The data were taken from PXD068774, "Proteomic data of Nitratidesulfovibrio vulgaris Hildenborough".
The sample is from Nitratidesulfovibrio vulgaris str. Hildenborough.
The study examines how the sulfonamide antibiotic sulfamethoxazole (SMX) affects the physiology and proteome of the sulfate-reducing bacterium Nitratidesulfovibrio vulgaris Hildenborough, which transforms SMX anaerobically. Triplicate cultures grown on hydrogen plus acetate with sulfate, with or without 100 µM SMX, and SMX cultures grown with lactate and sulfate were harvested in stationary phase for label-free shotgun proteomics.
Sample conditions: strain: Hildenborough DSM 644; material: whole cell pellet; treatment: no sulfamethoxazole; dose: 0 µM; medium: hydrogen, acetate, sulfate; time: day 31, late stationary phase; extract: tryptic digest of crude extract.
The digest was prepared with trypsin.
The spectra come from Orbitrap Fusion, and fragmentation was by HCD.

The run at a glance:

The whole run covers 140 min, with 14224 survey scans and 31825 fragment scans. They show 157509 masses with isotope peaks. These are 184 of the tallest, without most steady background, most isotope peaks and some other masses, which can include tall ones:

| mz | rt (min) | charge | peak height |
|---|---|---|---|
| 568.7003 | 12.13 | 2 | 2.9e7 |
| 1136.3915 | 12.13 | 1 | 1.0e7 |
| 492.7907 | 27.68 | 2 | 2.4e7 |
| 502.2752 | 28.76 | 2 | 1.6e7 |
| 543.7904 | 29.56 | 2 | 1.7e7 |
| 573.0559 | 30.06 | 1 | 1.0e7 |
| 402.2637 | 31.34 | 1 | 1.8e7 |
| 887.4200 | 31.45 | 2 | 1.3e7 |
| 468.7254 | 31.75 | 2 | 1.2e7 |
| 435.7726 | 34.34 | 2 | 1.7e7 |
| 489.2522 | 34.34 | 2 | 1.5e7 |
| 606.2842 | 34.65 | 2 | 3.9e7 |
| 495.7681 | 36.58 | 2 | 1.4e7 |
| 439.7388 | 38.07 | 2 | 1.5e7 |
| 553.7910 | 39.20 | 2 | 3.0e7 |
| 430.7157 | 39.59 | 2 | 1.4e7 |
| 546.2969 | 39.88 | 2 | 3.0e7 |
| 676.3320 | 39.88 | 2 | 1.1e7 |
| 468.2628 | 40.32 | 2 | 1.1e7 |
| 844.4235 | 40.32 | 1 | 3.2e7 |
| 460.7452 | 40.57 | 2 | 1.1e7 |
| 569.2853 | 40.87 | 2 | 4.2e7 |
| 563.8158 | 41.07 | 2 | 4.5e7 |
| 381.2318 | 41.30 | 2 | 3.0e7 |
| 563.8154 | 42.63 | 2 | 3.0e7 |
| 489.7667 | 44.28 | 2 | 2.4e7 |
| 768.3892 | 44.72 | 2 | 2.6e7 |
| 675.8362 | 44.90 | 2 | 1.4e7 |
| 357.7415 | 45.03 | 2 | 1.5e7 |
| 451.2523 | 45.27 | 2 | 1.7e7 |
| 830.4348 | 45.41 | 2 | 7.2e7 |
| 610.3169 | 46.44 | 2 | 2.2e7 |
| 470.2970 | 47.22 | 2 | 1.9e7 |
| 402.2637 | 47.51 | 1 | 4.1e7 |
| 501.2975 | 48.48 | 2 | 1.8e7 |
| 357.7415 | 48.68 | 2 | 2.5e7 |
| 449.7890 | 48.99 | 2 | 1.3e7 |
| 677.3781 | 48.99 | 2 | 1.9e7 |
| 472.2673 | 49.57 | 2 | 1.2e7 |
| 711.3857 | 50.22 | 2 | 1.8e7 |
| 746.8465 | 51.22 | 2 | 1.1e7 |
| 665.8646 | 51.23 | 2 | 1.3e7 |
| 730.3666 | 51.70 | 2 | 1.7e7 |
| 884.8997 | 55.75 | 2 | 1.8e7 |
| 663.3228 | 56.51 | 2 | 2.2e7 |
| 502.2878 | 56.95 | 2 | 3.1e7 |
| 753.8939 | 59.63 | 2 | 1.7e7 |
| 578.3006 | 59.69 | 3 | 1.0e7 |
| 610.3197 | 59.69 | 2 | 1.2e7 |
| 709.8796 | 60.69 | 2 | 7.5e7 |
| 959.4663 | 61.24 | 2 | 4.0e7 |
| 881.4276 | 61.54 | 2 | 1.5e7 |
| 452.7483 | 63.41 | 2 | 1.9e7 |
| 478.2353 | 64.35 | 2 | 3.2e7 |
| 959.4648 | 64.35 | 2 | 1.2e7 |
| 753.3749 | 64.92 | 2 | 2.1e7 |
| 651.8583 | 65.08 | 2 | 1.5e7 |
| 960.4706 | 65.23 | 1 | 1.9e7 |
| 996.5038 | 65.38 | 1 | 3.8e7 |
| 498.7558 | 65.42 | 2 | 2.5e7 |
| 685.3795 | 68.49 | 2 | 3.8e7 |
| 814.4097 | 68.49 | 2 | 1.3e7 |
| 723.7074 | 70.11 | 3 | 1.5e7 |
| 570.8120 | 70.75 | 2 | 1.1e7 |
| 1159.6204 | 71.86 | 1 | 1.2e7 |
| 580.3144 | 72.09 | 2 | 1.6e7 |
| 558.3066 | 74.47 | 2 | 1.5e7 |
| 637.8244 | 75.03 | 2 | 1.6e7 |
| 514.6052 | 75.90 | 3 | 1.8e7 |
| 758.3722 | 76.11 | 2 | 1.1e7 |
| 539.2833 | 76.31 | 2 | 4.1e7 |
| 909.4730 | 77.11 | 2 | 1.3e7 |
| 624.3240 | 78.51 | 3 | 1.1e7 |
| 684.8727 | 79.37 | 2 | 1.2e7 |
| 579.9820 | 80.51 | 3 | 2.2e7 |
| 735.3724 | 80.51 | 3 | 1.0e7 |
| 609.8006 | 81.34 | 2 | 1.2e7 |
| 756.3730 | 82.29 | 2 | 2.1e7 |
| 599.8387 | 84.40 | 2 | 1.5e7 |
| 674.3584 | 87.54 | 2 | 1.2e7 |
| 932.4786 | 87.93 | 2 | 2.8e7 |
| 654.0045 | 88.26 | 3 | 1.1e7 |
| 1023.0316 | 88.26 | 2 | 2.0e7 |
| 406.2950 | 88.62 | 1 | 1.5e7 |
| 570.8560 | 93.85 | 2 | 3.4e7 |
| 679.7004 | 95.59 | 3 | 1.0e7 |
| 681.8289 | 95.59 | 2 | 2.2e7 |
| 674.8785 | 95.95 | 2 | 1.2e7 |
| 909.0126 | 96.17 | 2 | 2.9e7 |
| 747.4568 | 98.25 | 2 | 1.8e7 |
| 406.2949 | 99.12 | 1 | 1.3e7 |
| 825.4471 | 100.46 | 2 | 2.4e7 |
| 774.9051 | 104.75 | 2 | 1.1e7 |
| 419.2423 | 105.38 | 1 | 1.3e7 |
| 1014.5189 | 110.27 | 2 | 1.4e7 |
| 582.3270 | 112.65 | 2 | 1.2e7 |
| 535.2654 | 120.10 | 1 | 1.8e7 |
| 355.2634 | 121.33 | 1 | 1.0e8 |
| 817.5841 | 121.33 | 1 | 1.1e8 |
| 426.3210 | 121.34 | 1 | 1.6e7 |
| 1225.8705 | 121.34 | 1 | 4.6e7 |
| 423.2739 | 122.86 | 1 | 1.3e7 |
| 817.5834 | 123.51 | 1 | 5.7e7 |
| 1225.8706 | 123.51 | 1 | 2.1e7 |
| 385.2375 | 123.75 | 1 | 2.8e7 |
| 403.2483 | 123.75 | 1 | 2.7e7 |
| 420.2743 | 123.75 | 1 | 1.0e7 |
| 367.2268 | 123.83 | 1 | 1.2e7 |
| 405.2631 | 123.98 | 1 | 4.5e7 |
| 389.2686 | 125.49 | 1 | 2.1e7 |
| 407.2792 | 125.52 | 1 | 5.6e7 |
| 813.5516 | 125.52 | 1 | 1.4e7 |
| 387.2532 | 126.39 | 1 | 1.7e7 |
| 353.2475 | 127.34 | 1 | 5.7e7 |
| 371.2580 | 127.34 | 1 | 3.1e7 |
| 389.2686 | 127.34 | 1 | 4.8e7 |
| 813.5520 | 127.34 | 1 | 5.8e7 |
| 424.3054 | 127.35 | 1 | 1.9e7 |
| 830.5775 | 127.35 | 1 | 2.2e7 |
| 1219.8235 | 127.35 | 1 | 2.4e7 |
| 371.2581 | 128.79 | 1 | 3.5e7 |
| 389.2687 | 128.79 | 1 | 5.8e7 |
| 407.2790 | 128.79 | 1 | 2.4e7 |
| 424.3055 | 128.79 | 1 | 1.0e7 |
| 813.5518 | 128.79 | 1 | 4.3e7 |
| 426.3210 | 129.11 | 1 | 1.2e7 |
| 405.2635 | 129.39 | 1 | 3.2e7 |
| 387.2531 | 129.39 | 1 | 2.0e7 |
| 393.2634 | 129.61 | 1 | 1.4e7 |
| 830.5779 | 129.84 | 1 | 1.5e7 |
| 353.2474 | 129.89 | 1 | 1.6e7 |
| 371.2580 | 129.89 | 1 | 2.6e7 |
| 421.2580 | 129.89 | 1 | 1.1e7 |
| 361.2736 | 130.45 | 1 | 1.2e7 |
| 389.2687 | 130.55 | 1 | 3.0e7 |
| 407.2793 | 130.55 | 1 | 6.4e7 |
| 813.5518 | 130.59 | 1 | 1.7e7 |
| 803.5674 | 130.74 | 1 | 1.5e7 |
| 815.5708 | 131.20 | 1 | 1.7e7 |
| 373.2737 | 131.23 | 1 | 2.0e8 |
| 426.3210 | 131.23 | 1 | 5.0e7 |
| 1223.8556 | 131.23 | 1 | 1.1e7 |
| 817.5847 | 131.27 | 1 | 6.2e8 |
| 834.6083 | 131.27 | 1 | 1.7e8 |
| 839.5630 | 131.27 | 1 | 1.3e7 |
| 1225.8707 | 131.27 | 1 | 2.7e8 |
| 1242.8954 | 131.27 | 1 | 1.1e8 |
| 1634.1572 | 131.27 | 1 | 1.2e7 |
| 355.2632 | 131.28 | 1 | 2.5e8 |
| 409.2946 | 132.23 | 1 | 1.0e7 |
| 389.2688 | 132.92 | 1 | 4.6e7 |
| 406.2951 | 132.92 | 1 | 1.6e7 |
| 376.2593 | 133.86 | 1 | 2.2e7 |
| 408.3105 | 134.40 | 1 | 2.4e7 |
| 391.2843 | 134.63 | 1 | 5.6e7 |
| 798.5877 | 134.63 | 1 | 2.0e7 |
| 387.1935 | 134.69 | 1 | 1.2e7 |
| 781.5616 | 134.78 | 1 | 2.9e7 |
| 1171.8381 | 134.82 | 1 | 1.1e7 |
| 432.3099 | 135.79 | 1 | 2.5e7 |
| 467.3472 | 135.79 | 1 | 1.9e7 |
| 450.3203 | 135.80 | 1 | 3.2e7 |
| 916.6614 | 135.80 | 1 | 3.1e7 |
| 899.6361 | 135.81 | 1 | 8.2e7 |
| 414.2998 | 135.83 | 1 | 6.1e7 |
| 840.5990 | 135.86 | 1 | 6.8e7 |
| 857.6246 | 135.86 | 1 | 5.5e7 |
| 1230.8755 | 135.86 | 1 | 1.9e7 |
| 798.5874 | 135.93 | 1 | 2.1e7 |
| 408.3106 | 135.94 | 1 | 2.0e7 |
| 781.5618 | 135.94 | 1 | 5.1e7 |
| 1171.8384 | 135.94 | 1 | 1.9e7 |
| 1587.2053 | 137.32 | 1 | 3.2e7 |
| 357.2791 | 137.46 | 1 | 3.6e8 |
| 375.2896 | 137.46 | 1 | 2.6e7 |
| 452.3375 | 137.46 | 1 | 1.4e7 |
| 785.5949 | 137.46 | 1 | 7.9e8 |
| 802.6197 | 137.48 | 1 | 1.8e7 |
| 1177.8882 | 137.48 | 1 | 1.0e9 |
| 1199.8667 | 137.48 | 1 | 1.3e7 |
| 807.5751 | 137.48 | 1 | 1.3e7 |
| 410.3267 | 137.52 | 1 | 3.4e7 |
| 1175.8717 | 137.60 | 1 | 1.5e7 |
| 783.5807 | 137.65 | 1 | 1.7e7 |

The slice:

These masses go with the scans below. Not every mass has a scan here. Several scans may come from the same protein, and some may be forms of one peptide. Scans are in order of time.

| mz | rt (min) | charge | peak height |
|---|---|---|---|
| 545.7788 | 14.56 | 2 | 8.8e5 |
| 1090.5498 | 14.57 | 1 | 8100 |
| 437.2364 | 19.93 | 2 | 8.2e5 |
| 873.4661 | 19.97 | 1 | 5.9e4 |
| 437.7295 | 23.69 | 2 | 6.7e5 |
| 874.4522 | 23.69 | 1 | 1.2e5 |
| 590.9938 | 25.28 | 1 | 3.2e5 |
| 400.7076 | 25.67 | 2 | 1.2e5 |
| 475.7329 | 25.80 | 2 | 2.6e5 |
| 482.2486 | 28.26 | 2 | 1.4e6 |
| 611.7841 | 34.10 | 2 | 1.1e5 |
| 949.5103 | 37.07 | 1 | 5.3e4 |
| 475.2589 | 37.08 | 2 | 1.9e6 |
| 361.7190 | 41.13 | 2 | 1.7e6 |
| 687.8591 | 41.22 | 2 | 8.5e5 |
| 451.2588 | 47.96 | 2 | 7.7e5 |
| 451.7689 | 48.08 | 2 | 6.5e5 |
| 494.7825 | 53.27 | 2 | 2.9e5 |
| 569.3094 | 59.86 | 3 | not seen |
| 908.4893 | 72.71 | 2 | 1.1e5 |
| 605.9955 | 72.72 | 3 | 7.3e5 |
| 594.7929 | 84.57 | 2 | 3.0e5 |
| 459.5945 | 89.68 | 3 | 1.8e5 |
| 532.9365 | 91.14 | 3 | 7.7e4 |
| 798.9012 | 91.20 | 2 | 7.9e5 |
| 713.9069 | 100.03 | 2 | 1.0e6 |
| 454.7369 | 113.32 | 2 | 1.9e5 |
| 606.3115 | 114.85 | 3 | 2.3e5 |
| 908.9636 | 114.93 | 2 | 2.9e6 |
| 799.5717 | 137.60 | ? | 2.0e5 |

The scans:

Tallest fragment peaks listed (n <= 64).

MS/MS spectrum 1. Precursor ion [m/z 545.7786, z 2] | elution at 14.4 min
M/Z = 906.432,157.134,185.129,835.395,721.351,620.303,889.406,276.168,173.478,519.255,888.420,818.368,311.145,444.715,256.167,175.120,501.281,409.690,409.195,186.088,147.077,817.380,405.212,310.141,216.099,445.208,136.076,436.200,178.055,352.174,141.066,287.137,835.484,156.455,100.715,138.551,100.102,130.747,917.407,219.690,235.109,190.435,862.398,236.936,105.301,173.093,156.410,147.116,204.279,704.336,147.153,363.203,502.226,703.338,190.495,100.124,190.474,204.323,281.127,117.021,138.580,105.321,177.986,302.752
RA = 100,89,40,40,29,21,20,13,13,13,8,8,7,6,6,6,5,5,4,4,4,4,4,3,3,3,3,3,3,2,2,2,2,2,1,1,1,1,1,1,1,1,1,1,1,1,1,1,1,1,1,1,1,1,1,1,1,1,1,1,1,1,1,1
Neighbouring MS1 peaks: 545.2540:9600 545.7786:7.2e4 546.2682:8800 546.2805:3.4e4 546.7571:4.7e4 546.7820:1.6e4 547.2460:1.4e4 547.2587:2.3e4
Annotation:
  157.134 a2
  175.120 y1
  185.129 b2
  186.088 int AN
  216.099 int NT
  256.167 b3
  276.168 y2
  287.137 int ANT
  352.174 y6-H2O^2+
  405.212 y3
  409.195 y7-H2O^2+
  409.690 y7-NH3^2+
  444.715 y8-H2O^2+
  445.208 y8-NH3^2+
  502.226 y4-NH3
  519.255 y4
  620.303 y5
  703.338 y6-H2O
  721.351 y6
  817.380 y7-H2O
  818.368 y7-NH3
  835.395 y7
  888.420 y8-H2O
  889.406 y8-NH3
  906.432 y8
Candidate: AIANTTNETR
Conf.: very strong
From: Serine hydroxymethyltransferase (glyA, Q72CT0)

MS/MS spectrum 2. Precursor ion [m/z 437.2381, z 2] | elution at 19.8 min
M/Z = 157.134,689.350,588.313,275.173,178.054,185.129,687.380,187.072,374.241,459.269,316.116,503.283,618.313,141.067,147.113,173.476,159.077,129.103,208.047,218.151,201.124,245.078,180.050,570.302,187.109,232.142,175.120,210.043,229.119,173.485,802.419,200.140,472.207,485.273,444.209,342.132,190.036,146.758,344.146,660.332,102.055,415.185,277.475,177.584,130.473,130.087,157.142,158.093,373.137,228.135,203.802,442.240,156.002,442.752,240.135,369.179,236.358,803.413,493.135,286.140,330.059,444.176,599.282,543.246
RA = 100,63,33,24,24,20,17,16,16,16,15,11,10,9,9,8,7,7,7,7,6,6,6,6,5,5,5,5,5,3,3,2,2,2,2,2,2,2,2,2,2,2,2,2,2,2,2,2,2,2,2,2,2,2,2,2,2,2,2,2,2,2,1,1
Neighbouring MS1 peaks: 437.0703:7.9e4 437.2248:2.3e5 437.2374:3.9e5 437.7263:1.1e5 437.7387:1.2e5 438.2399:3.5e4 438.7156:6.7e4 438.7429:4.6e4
Annotation:
  102.055 Imm-E
  129.103 y1-H2O
  130.087 y1-NH3
  147.113 y1
  157.134 a2
  159.077 int AD-CO
  185.129 b2
  187.072 int AD
  200.140 y2-H2O
  201.124 y2-NH3
  218.151 y2
  228.135 int VGA
  229.119 int EV
  245.078 int DE
  275.173 y3
  286.140 int EVG
  316.116 int ADE
  344.146 int DEV
  374.241 y4
  415.185 int ADEV
  485.273 y5-H2O
  503.283 y5
  618.313 y6
  689.350 y7
Candidate: AIADEVGAK
Conf.: very strong
From: Serine hydroxymethyltransferase (glyA, Q72CT0)

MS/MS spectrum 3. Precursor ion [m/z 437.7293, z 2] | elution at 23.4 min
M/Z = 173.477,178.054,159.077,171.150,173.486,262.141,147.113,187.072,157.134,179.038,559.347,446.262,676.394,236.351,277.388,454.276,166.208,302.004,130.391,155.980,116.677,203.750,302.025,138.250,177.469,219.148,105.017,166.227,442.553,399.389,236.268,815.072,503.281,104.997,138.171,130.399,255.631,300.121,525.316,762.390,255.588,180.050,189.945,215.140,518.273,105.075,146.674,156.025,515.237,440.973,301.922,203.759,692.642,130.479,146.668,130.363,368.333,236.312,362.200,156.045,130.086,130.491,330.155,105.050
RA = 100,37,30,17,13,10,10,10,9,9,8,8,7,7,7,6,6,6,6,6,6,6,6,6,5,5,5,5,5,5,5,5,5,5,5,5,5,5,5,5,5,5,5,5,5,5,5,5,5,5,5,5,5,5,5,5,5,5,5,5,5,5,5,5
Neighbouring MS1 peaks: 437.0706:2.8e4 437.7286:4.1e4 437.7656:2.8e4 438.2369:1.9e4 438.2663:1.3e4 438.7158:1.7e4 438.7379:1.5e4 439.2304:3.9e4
Annotation:
  130.086 y1-NH3
  147.113 y1
  159.077 a2
  187.072 b2
  262.141 y2
  446.262 y4
  559.347 y5
Candidate: DAEIALDK
Conf.: very strong
From: Serine hydroxymethyltransferase (glyA, Q72CT0)

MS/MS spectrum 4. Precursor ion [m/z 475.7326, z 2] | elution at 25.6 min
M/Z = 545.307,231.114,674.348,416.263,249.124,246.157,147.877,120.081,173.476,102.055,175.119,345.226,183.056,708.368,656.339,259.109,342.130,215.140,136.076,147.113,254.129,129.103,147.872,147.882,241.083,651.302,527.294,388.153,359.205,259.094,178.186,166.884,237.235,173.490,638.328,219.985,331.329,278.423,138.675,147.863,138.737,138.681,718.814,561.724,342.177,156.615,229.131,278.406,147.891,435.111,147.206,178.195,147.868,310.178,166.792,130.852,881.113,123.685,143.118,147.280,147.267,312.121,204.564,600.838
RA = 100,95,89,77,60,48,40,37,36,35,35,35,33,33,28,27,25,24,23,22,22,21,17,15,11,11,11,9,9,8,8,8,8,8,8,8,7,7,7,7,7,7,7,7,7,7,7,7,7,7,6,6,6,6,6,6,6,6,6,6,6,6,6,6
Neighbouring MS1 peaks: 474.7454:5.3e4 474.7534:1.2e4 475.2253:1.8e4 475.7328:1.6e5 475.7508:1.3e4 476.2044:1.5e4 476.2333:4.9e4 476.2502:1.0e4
Annotation:
  102.055 a1
  120.081 Imm-F
  175.119 y1
  229.131 y2-NH3
  241.083 int EE-H2O
  246.157 y2
  249.124 a2
  259.094 int EE
  259.109 b2-H2O
  345.226 y3
  388.153 b3-H2O
  416.263 y4
  527.294 y5-H2O
  545.307 y5
  656.339 y6-H2O
  674.348 y6
Candidate: EFEEAVAR
Conf.: very strong
From: Oxidoreductase, 2-nitropropane dioxygenase family (DVU_2064, Q72AD3)

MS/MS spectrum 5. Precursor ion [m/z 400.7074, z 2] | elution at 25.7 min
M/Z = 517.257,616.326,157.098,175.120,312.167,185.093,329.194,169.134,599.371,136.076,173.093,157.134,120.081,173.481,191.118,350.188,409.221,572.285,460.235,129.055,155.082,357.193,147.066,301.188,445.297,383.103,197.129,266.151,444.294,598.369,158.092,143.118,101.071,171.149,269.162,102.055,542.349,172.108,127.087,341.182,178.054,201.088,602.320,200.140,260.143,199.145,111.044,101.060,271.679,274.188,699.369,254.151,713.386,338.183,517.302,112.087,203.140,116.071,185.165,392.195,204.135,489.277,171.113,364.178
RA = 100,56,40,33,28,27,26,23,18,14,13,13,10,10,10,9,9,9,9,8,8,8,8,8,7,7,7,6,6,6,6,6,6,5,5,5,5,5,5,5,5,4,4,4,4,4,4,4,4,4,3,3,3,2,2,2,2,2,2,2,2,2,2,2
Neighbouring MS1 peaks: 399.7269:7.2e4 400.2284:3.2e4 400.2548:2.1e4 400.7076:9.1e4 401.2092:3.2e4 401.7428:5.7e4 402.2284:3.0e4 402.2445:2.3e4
Annotation:
  112.087 Imm-R-NH3
  127.087 int PG-CO
  155.082 int PG
  157.098 a2
  158.092 y1-NH3
  169.134 int PV-CO
  175.120 y1
  185.093 b2
  197.129 int PV
  254.151 int PVG
  266.151 b3-H2O
  312.167 y3-NH3
  329.194 y3
  341.182 b4
  357.193 y7^2+
  392.195 prec-NH3^2+
  460.235 y4
  517.257 y5
  616.326 y6
  713.386 y7
Candidate: SPVGMPGR
Conf.: very strong
From: Oxidoreductase, 2-nitropropane dioxygenase family (DVU_2064, Q72AD3)

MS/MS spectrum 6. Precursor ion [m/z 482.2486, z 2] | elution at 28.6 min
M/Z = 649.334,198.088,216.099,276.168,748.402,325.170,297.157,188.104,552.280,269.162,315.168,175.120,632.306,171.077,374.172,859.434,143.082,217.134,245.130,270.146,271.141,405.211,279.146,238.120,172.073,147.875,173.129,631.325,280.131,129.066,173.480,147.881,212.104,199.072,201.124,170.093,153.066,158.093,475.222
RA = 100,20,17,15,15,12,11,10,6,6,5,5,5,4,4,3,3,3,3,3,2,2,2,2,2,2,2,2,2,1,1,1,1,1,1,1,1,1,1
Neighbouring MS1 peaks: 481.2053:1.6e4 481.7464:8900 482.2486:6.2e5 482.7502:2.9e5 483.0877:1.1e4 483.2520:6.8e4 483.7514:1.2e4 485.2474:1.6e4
Annotation:
  158.093 y1-NH3
  173.129 int TV-CO
  175.120 y1
  188.104 a2
  198.088 b2-H2O
  199.072 b2-NH3
  201.124 int TV
  216.099 b2
  217.134 int PF-CO
  245.130 int PF
  276.168 y2
  297.157 b3-H2O
  315.168 b3
  325.170 y5^2+
  374.172 int PFE
  405.211 y3
  475.222 int PFET
  552.280 y4
  631.325 y5-H2O
  632.306 y5-NH3
  649.334 y5
  748.402 y6
Candidate: NTVPFETR
Conf.: very strong
From: Serine hydroxymethyltransferase (glyA, Q72CT0)

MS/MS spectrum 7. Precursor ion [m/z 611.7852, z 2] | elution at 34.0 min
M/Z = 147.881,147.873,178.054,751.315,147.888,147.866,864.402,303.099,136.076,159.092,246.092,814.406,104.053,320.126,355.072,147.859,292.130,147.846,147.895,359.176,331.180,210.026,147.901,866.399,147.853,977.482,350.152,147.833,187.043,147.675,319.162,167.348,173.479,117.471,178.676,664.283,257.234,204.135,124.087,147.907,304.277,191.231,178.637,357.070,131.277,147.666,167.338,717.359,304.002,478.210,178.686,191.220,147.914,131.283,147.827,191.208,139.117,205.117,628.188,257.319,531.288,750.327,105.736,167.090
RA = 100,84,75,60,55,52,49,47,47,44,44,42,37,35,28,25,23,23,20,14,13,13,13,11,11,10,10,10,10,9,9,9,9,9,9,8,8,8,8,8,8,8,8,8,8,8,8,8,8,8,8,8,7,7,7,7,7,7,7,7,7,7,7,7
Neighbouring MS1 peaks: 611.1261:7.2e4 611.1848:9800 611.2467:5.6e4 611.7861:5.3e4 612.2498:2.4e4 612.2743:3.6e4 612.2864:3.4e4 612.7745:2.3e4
Annotation:
  104.053 Imm-M
  204.135 y2
  246.092 b3
  319.162 y3
  331.180 a4
  359.176 b4
  664.283 y6
  751.315 y7
  864.402 y8
  977.482 y9
Candidate: GGMILSTEDN(+0.98)GK
Conf.: strong
From: Serine hydroxymethyltransferase (glyA, Q72CT0)

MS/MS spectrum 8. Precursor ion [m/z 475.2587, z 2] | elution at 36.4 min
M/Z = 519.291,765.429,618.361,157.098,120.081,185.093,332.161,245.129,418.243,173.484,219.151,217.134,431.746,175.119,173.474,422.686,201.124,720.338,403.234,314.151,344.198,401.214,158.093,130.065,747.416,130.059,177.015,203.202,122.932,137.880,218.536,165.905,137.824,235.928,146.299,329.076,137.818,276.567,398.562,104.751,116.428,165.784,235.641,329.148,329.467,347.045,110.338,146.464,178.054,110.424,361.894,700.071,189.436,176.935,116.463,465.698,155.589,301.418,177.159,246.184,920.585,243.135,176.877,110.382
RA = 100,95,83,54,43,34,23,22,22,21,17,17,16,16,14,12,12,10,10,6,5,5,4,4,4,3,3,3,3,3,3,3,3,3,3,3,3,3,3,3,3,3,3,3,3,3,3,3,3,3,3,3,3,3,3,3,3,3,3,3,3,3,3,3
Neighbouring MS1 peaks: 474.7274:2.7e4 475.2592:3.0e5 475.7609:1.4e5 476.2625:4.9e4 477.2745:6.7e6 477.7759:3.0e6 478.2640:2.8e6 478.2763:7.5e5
Annotation:
  120.081 Imm-F
  157.098 a2
  158.093 y1-NH3
  175.119 y1
  185.093 b2
  201.124 int VT
  217.134 int PF-CO
  245.129 int PF
  314.151 b3-H2O
  332.161 b3
  344.198 int PFV
  401.214 y4-NH3
  418.243 y4
  431.746 y8^2+
  519.291 y5
  618.361 y6
  747.416 y7-H2O
  765.429 y7
Candidate: SPFVTSGVR
Conf.: very strong
From: Serine hydroxymethyltransferase (glyA, Q72CT0)

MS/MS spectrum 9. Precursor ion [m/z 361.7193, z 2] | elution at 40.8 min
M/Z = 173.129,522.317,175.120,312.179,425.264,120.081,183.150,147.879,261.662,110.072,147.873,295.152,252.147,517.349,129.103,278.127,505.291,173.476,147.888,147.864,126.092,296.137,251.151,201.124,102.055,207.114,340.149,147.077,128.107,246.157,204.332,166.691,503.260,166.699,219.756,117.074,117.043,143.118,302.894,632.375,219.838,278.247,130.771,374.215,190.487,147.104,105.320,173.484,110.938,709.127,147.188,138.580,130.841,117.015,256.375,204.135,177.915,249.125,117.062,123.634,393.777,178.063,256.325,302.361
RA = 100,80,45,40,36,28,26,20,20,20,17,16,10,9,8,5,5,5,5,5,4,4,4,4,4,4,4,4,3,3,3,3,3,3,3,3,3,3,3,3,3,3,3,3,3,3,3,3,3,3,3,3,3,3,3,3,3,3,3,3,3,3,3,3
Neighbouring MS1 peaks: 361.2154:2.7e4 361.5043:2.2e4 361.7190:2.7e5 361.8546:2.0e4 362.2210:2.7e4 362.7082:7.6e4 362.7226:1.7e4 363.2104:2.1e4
Annotation: no assignments
Candidate: unknown

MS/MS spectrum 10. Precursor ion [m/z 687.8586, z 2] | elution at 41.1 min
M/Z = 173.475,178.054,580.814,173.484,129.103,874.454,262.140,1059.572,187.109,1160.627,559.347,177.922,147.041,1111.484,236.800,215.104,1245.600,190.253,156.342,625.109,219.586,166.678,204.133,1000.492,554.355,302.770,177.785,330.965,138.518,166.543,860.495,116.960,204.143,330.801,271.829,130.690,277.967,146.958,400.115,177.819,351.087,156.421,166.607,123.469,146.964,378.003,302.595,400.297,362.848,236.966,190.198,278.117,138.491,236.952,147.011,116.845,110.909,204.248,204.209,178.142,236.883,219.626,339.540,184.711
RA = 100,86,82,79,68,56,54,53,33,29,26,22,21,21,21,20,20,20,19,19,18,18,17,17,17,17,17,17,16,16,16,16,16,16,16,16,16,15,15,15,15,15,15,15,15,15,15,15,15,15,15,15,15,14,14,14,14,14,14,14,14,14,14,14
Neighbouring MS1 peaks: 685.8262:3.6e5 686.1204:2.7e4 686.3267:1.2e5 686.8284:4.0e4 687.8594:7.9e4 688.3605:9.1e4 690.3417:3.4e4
Annotation:
  129.103 y1-H2O
  187.109 a2
  215.104 b2
  262.140 y2
  559.347 y5
  580.814 y11^2+
  874.454 y8
  1000.492 b10
  1059.572 y10
  1160.627 y11
Candidate: DVTGKDAEIALDK
Conf.: very strong
From: Serine hydroxymethyltransferase (glyA, Q72CT0)

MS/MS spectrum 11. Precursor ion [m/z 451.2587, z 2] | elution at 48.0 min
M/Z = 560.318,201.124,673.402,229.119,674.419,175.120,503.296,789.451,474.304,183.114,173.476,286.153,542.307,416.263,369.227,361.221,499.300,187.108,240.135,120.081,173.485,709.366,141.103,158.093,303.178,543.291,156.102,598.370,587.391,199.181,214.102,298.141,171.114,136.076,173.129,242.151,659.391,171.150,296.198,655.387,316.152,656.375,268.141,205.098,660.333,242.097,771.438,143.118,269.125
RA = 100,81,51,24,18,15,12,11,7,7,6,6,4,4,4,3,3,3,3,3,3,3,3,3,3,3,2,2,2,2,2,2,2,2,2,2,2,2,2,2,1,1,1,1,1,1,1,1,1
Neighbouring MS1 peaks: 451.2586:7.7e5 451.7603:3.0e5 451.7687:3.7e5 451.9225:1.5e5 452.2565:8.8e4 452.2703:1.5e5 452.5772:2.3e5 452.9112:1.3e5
Annotation:
  143.118 int IG-CO
  158.093 y1-NH3
  171.114 int IG
  175.120 y1
  201.124 a2
  229.119 b2
  242.151 int LQ
  286.153 y2-NH3
  303.178 y2
  416.263 y3
  503.296 y4
  542.307 y5-H2O
  543.291 y5-NH3
  560.318 y5
  655.387 y6-H2O
  656.375 y6-NH3
  673.402 y6
Candidate: DLIGSLQR
Conf.: very strong
From: Oxidoreductase, 2-nitropropane dioxygenase family (DVU_2064, Q72AD3)
Probable co-eluting peptide: IDSILSVR/2 at m/z 451.77, with b3 316.152, y3 361.221, y4 474.304, y5 587.391, y6 674.419, y7 789.451

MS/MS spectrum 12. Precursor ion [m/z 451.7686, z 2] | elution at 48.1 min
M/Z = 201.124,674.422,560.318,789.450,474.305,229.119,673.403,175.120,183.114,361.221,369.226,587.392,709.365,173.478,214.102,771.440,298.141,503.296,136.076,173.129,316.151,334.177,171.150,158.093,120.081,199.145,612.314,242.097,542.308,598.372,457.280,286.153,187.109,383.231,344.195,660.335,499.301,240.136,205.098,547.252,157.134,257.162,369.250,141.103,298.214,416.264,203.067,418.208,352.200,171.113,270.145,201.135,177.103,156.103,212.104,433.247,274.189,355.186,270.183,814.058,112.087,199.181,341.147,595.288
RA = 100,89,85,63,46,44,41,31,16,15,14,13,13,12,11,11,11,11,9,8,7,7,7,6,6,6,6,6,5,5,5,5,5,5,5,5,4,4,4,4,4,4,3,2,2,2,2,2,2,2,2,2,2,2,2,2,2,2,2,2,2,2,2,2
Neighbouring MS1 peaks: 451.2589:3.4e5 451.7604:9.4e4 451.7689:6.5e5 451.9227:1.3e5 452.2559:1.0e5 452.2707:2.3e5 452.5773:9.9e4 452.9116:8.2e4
Annotation:
  112.087 Imm-R-NH3
  158.093 y1-NH3
  175.120 y1
  187.109 int SV
  201.124 a2
  203.067 int DS
  229.119 b2
  257.162 y2-NH3
  274.189 y2
  298.141 b3-H2O
  316.151 b3
  344.195 y3-NH3
  361.221 y3
  457.280 y4-NH3
  474.305 y4
  587.392 y5
  674.422 y6
  771.440 y7-H2O
  789.450 y7
Candidate: IDSILSVR
Conf.: very strong
From: Oxidoreductase, 2-nitropropane dioxygenase family (DVU_2064, Q72AD3)
Probable co-eluting peptide: DLIGSLQR/2 at m/z 451.26, with y3 416.264, y4 503.296, y5 560.318, y6 673.403

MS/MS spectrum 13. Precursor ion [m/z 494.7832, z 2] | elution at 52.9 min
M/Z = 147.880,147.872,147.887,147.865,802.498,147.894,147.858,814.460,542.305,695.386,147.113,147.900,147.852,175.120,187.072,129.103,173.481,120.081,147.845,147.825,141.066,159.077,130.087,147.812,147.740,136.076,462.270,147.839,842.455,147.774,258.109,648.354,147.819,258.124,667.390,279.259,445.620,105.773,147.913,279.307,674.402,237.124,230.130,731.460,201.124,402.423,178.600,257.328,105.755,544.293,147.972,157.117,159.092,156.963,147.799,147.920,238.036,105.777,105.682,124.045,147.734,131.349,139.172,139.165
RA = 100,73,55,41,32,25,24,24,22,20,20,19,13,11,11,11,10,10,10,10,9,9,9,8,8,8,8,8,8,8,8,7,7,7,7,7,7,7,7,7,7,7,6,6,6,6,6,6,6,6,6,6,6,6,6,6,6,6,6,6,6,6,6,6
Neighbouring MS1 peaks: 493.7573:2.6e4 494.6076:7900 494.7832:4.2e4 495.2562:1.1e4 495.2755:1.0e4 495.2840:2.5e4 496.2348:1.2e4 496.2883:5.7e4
Annotation:
  120.081 Imm-F
  129.103 y1-H2O
  130.087 y1-NH3
  147.113 y1
  159.077 a2
  187.072 b2
  258.109 b3
  462.270 y4
  667.390 a7
  695.386 b7
  731.460 y6
  802.498 y7
  814.460 a8
  842.455 b8
Candidate: GEALRPAFK
Conf.: very strong
From: Serine hydroxymethyltransferase (glyA, Q72CT0)

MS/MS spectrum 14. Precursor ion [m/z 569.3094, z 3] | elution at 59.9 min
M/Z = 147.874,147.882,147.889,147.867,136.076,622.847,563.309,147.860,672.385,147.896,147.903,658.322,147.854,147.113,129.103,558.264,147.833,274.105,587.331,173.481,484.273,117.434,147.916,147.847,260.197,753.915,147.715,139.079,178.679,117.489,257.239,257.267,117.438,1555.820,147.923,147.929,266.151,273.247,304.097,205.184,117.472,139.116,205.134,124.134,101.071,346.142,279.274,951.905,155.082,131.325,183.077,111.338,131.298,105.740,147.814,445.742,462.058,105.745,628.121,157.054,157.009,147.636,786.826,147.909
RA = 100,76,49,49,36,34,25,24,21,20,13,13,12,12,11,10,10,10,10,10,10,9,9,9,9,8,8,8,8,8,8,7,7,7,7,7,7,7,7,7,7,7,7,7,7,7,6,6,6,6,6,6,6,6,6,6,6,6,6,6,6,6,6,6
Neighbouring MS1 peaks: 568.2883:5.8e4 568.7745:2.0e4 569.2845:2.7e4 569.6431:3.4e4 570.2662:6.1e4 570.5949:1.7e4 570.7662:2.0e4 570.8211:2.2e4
Annotation:
  101.071 a1
  129.103 y1-H2O
  136.076 Imm-Y
  147.113 y1
  183.077 b2-NH3
  260.197 y2
  346.142 b3-NH3
  558.264 b10-H2O^2+
  563.309 prec-H2O^3+
  587.331 y10^2+
  622.847 y11^2+
  658.322 b12-H2O^2+
  672.385 y12^2+
  753.915 y13^2+
Candidate: QAYVAAREEDVTIIK
Conf.: strong
From: Oxidoreductase, 2-nitropropane dioxygenase family (DVU_2064, Q72AD3)

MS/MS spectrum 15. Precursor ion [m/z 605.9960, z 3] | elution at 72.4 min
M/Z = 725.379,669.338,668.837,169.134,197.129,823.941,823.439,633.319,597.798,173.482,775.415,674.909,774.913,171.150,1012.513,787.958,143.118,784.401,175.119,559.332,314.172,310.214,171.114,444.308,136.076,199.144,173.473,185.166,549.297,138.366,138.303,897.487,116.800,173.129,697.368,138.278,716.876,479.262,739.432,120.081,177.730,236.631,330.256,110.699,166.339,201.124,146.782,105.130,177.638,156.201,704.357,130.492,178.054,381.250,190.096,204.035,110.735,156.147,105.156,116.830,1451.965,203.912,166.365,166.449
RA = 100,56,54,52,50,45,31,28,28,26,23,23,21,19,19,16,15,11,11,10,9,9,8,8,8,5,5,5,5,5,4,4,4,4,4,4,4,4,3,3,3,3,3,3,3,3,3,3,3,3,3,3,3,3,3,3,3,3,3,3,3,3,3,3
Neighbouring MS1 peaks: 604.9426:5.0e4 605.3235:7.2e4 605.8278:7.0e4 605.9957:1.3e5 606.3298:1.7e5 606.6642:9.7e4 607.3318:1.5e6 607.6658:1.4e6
Annotation:
  136.076 Imm-Y
  143.118 a2
  171.114 b2
  175.119 y1
  310.214 int PVI
  381.250 int PVIA
  444.308 y3
  549.297 y16^3+
  559.332 y4
  597.798 y11^2+
  633.319 y12^2+
  668.837 y13^2+
  669.338 y13^2+ iso1
  725.379 y14^2+
  774.913 y15^2+
  775.415 y15^2+ iso1
  823.439 y16^2+
  823.941 y16^2+ iso1
Candidate: AVPVIAAGGVYSGDDIRR
Conf.: very strong
From: Oxidoreductase, 2-nitropropane dioxygenase family (DVU_2064, Q72AD3)

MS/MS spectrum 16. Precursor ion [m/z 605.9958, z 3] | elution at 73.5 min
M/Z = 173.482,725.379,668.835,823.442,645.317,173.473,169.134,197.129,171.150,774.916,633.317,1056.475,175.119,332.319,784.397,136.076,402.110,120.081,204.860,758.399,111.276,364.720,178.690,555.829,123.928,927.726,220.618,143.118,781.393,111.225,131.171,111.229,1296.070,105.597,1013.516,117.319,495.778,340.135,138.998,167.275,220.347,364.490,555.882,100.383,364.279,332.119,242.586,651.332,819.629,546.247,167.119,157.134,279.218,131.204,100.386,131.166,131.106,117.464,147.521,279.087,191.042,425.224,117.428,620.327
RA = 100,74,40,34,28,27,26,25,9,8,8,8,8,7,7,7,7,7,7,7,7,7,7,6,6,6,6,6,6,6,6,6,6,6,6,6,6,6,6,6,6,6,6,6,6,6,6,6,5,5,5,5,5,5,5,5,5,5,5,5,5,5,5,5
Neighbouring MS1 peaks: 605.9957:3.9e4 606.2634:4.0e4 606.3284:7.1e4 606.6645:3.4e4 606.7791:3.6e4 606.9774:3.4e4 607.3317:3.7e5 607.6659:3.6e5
The same precursor as scan 15. Shared peaks include scan 15's y1, y12^2+, y13^2+, y14^2+, y15^2+ and y16^2+.
Annotation:
  136.076 Imm-Y
  143.118 a2
  175.119 y1
  633.317 y12^2+
  668.835 y13^2+
  725.379 y14^2+
  774.916 y15^2+
  823.442 y16^2+
Candidate: AVPVIAAGGVYSGDDIRR
Conf.: strong
From: Oxidoreductase, 2-nitropropane dioxygenase family (DVU_2064, Q72AD3)

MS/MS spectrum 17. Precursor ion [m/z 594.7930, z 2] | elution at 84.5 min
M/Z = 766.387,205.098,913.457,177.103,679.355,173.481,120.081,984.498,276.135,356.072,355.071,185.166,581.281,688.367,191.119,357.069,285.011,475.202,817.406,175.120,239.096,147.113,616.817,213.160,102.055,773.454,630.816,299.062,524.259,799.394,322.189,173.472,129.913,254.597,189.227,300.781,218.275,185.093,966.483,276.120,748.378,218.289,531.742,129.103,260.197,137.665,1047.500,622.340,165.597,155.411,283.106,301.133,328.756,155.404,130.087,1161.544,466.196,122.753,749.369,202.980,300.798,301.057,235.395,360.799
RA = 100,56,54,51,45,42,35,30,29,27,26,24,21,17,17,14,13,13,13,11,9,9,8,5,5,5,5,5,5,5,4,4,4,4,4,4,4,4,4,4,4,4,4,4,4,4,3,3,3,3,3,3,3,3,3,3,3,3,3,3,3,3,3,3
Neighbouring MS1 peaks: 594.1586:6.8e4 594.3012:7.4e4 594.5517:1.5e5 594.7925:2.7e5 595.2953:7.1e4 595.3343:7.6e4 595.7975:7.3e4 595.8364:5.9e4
Annotation:
  120.081 Imm-F
  175.120 y1
  177.103 a2
  205.098 b2
  276.135 b3
  322.189 y2
  622.340 y5
  679.355 y6
  748.378 y7-H2O
  766.387 y7
  913.457 y8
  966.483 y9-H2O
  984.498 y9
Candidate: GFAFSGSNVFR
Conf.: very strong
From: Oxidoreductase, 2-nitropropane dioxygenase family (DVU_2064, Q72AD3)

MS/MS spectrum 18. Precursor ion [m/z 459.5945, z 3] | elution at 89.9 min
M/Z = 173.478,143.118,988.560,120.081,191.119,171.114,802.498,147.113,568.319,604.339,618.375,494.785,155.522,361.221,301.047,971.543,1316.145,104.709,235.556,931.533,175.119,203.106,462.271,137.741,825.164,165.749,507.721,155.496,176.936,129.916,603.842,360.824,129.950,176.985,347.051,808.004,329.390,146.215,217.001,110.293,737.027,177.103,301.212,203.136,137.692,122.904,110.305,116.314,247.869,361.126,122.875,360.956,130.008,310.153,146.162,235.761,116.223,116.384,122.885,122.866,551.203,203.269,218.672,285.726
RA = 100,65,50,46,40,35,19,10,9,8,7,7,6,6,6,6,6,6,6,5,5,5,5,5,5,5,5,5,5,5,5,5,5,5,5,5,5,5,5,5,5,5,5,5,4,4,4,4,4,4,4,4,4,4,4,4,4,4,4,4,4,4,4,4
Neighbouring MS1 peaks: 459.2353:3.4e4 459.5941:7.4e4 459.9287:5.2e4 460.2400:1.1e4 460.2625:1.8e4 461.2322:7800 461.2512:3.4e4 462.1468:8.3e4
Relative to scan 13, this peptide measures about 388.21 Da heavier. The peaks in common include that scan's y1, y4 and y7.
Annotation:
  120.081 Imm-F
  143.118 a2
  147.113 y1
  171.114 b2
  462.271 y4
  494.785 y9^2+
  568.319 y10^2+
  603.842 y11^2+
  618.375 y5
  802.498 y7
  931.533 y8
  971.543 y9-NH3
  988.560 y9
Candidate: AVAFGEALRPAFK
Conf.: very strong
From: Serine hydroxymethyltransferase (glyA, Q72CT0)

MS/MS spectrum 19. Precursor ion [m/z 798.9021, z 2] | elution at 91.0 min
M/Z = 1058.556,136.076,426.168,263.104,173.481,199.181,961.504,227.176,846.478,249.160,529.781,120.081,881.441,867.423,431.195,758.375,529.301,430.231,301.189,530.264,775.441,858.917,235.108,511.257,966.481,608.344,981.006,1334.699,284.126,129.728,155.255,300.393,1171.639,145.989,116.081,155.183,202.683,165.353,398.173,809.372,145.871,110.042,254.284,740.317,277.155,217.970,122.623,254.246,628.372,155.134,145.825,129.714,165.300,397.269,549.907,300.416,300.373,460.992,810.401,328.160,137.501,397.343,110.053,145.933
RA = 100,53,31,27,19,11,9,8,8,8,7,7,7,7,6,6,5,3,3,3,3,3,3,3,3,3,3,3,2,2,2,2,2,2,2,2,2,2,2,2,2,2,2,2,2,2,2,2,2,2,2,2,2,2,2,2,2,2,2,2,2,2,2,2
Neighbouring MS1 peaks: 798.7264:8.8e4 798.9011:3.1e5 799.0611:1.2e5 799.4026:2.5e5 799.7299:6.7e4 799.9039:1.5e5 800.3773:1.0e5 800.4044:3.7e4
Annotation:
  120.081 Imm-F
  136.076 Imm-Y
  235.108 a2
  249.160 int YL-CO
  263.104 b2
  277.155 int YL
  284.126 int PDA
  301.189 y3
  398.173 a3
  426.168 b3
  430.231 y4
  431.195 int PDAF
  529.301 y5
  529.781 y10^2+
  530.264 int PDAFV
  628.372 y6
  775.441 y7
  846.478 y8
  961.504 y9
  1058.556 y10
  1171.639 y11
  1334.699 y12
Candidate: FDYLPDAFVVEGPK
Conf.: very strong
From: Oxidoreductase, 2-nitropropane dioxygenase family (DVU_2064, Q72AD3)

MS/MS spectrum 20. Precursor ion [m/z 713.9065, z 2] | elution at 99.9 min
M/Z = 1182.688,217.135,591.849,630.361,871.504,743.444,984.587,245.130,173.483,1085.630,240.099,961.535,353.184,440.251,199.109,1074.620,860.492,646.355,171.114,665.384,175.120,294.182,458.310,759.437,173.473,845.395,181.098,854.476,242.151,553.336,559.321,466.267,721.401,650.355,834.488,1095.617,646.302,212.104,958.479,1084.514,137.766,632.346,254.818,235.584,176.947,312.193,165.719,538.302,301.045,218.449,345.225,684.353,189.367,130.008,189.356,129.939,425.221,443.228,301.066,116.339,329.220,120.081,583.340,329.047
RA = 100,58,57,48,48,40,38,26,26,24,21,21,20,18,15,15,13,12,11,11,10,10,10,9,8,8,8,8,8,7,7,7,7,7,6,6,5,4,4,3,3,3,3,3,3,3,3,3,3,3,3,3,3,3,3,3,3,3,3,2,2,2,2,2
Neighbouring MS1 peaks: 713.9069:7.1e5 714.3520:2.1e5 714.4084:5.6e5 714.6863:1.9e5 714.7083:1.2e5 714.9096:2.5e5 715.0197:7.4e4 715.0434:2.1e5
Annotation:
  120.081 Imm-F
  171.114 int IG
  175.120 y1
  181.098 int PT-H2O
  199.109 int PT
  217.135 a2
  242.151 int LQ
  245.130 b2
  294.182 int PTL-H2O
  312.193 int PTL
  345.225 y3
  425.221 b4-H2O
  440.251 int PTLQ
  443.228 b4
  458.310 y4
  538.302 b5-H2O
  553.336 int PTLQI
  583.340 y11-NH3^2+
  591.849 y11^2+
  630.361 y6
  665.384 y12^2+
  743.444 y7
  854.476 b8
  871.504 y8
  984.587 y9
  1085.630 y10
  1182.688 y11
Candidate: PFPTLQIGDLVAR
Conf.: very strong
From: Oxidoreductase, 2-nitropropane dioxygenase family (DVU_2064, Q72AD3)

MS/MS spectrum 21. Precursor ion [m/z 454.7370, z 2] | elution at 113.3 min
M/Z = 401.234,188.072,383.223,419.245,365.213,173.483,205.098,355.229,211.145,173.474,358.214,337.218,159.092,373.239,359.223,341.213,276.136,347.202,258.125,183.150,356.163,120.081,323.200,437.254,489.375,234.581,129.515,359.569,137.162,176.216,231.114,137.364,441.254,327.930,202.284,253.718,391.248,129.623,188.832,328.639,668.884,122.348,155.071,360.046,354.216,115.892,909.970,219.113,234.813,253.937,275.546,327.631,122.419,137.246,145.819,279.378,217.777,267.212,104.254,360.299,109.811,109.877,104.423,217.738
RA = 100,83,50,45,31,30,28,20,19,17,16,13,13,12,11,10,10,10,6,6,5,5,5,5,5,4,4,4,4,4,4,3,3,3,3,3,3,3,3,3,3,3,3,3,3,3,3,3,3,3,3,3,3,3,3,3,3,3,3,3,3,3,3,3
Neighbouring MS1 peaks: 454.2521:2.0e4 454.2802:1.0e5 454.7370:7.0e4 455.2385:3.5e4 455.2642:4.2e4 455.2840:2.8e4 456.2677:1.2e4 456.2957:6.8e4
Annotation:
  120.081 Imm-F
  159.092 Imm-W
  205.098 y1
  258.125 b2-H2O
  276.136 b2
  356.163 b3-NH3
Candidate: QFPLFAW
Conf.: weak
From: Serine hydroxymethyltransferase (glyA, Q72CT0), if the peptide is right

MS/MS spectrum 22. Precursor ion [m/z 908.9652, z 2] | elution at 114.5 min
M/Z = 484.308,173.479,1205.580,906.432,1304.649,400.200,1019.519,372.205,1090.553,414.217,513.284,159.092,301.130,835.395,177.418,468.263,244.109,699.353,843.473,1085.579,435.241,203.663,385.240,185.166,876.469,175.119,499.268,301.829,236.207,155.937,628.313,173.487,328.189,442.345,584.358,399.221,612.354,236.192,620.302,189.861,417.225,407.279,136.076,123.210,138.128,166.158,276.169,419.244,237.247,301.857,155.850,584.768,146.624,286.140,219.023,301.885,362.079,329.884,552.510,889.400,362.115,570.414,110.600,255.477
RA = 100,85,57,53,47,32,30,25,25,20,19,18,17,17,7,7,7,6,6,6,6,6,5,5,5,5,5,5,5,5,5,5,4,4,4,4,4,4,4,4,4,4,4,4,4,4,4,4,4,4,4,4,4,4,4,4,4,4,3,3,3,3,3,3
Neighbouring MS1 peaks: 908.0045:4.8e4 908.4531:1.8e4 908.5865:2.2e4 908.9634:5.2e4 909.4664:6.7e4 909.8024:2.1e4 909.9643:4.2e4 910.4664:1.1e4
Compared with scan 1, this peptide measures about 726.37 Da heavier. Recurring here: scan 1's y1, y2, y5, y7 and y8.
Annotation:
  159.092 Imm-W
  175.119 y1
  244.109 int GW
  276.169 y2
  286.140 int VDA
  301.130 int GGW
  328.189 int IVD
  372.205 a4
  400.200 b4
  414.217 int GGWI
  513.284 b5
  584.358 a6
  612.354 b6
  620.302 y5
  835.395 y7
  889.400 y8-NH3
  906.432 y8
  1019.519 y9
  1090.553 y10
  1205.580 y11
  1304.649 y12
Candidate: VGGWIVDAIANTTNETR
Conf.: very strong
From: Serine hydroxymethyltransferase (glyA, Q72CT0)

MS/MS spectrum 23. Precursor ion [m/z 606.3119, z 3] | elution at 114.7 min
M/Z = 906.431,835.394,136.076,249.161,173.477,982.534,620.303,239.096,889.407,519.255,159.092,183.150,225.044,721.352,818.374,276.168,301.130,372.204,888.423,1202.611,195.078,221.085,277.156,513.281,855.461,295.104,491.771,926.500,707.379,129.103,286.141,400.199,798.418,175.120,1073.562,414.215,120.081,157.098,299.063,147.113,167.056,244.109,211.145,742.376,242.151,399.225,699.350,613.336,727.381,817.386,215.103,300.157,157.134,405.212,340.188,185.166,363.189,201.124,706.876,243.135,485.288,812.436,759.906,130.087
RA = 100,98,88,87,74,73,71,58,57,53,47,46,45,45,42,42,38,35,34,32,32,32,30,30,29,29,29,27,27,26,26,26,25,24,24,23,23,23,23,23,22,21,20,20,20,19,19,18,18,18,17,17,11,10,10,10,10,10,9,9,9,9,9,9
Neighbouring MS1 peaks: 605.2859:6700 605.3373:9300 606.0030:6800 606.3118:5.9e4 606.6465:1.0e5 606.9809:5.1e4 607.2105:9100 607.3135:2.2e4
Same neutral mass as scan 22, in a different charge state and at about the same time. Shared peaks include scan 22's b4, b5, y1, y2, y5, y7 and y8.
Annotation:
  129.103 a2
  157.098 b2
  159.092 Imm-W
  175.120 y1
  215.103 int VD
  244.109 int GW
  276.168 y2
  286.141 int VDA
  300.157 int DAI
  301.130 int GGW
  372.204 a4
  399.225 int IVDA
  400.199 b4
  405.212 y3
  414.215 int GGWI
  485.288 a5
  513.281 b5
  519.255 y4
  620.303 y5
  721.352 y6
  727.381 b7
  798.418 b8
  817.386 y7-H2O
  818.374 y7-NH3
  835.394 y7
  888.423 y8-H2O
  889.407 y8-NH3
  906.431 y8
  982.534 b10
Candidate: VGGWIVDAIANTTNETR
Conf.: very strong
From: Serine hydroxymethyltransferase (glyA, Q72CT0)

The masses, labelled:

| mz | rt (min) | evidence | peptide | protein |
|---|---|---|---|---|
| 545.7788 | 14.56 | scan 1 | AIANTTNETR | glyA |
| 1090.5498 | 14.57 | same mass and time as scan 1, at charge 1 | AIANTTNETR | glyA |
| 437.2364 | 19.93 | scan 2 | AIADEVGAK | glyA |
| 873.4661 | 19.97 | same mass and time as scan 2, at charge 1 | AIADEVGAK | glyA |
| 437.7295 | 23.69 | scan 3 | DAEIALDK | glyA |
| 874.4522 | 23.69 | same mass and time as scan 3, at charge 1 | DAEIALDK | glyA |
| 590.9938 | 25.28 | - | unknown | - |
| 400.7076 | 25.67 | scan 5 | SPVGMPGR | Oxidoreductase, 2-nitropropane dioxygenase family (Q72AD3) |
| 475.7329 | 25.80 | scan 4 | EFEEAVAR | Oxidoreductase, 2-nitropropane dioxygenase family (Q72AD3) |
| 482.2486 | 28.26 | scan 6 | NTVPFETR | glyA |
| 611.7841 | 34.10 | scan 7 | GGMILSTEDN(+0.98)GK | glyA |
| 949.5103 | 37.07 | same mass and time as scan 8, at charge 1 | SPFVTSGVR | glyA |
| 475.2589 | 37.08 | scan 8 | SPFVTSGVR | glyA |
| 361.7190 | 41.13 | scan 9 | unknown | - |
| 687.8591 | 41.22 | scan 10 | DVTGKDAEIALDK | glyA |
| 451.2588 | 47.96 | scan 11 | DLIGSLQR | Oxidoreductase, 2-nitropropane dioxygenase family (Q72AD3) |
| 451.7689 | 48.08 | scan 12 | IDSILSVR | Oxidoreductase, 2-nitropropane dioxygenase family (Q72AD3) |
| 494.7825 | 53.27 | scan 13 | GEALRPAFK | glyA |
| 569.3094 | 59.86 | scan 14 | QAYVAAREEDVTIIK | Oxidoreductase, 2-nitropropane dioxygenase family (Q72AD3) |
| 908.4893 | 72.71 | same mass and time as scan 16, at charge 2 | AVPVIAAGGVYSGDDIRR | Oxidoreductase, 2-nitropropane dioxygenase family (Q72AD3) |
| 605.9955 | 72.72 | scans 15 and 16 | AVPVIAAGGVYSGDDIRR | Oxidoreductase, 2-nitropropane dioxygenase family (Q72AD3) |
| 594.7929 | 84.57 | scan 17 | GFAFSGSNVFR | Oxidoreductase, 2-nitropropane dioxygenase family (Q72AD3) |
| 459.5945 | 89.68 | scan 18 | AVAFGEALRPAFK | glyA |
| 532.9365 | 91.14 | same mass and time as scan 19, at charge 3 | FDYLPDAFVVEGPK | Oxidoreductase, 2-nitropropane dioxygenase family (Q72AD3) |
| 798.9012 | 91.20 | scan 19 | FDYLPDAFVVEGPK | Oxidoreductase, 2-nitropropane dioxygenase family (Q72AD3) |
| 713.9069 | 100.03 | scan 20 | PFPTLQIGDLVAR | Oxidoreductase, 2-nitropropane dioxygenase family (Q72AD3) |
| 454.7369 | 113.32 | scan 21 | QFPLFAW (uncertain) | glyA, if the peptide is right |
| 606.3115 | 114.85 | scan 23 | VGGWIVDAIANTTNETR | glyA |
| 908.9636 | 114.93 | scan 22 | VGGWIVDAIANTTNETR | glyA |
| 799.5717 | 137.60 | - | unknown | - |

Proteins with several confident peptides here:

- Scans 1, 2, 3, 6, 7, 8, 10, 13, 18, 22 and 23: 10 peptides of Serine hydroxymethyltransferase (glyA, Q72CT0). These scans cover residues 185-193, 233-244, 267-279, 321-333, 341-357 and 376-392 of its 412 residues. Scan 21 may belong here too.
- Scans 4, 5, 11, 12, 14, 15, 16, 17, 19 and 20: 9 peptides of Oxidoreductase, 2-nitropropane dioxygenase family (DVU_2064, Q72AD3). These scans cover residues 2-14, 159-172, 212-229, 258-280 and 332-366 of its 373 residues.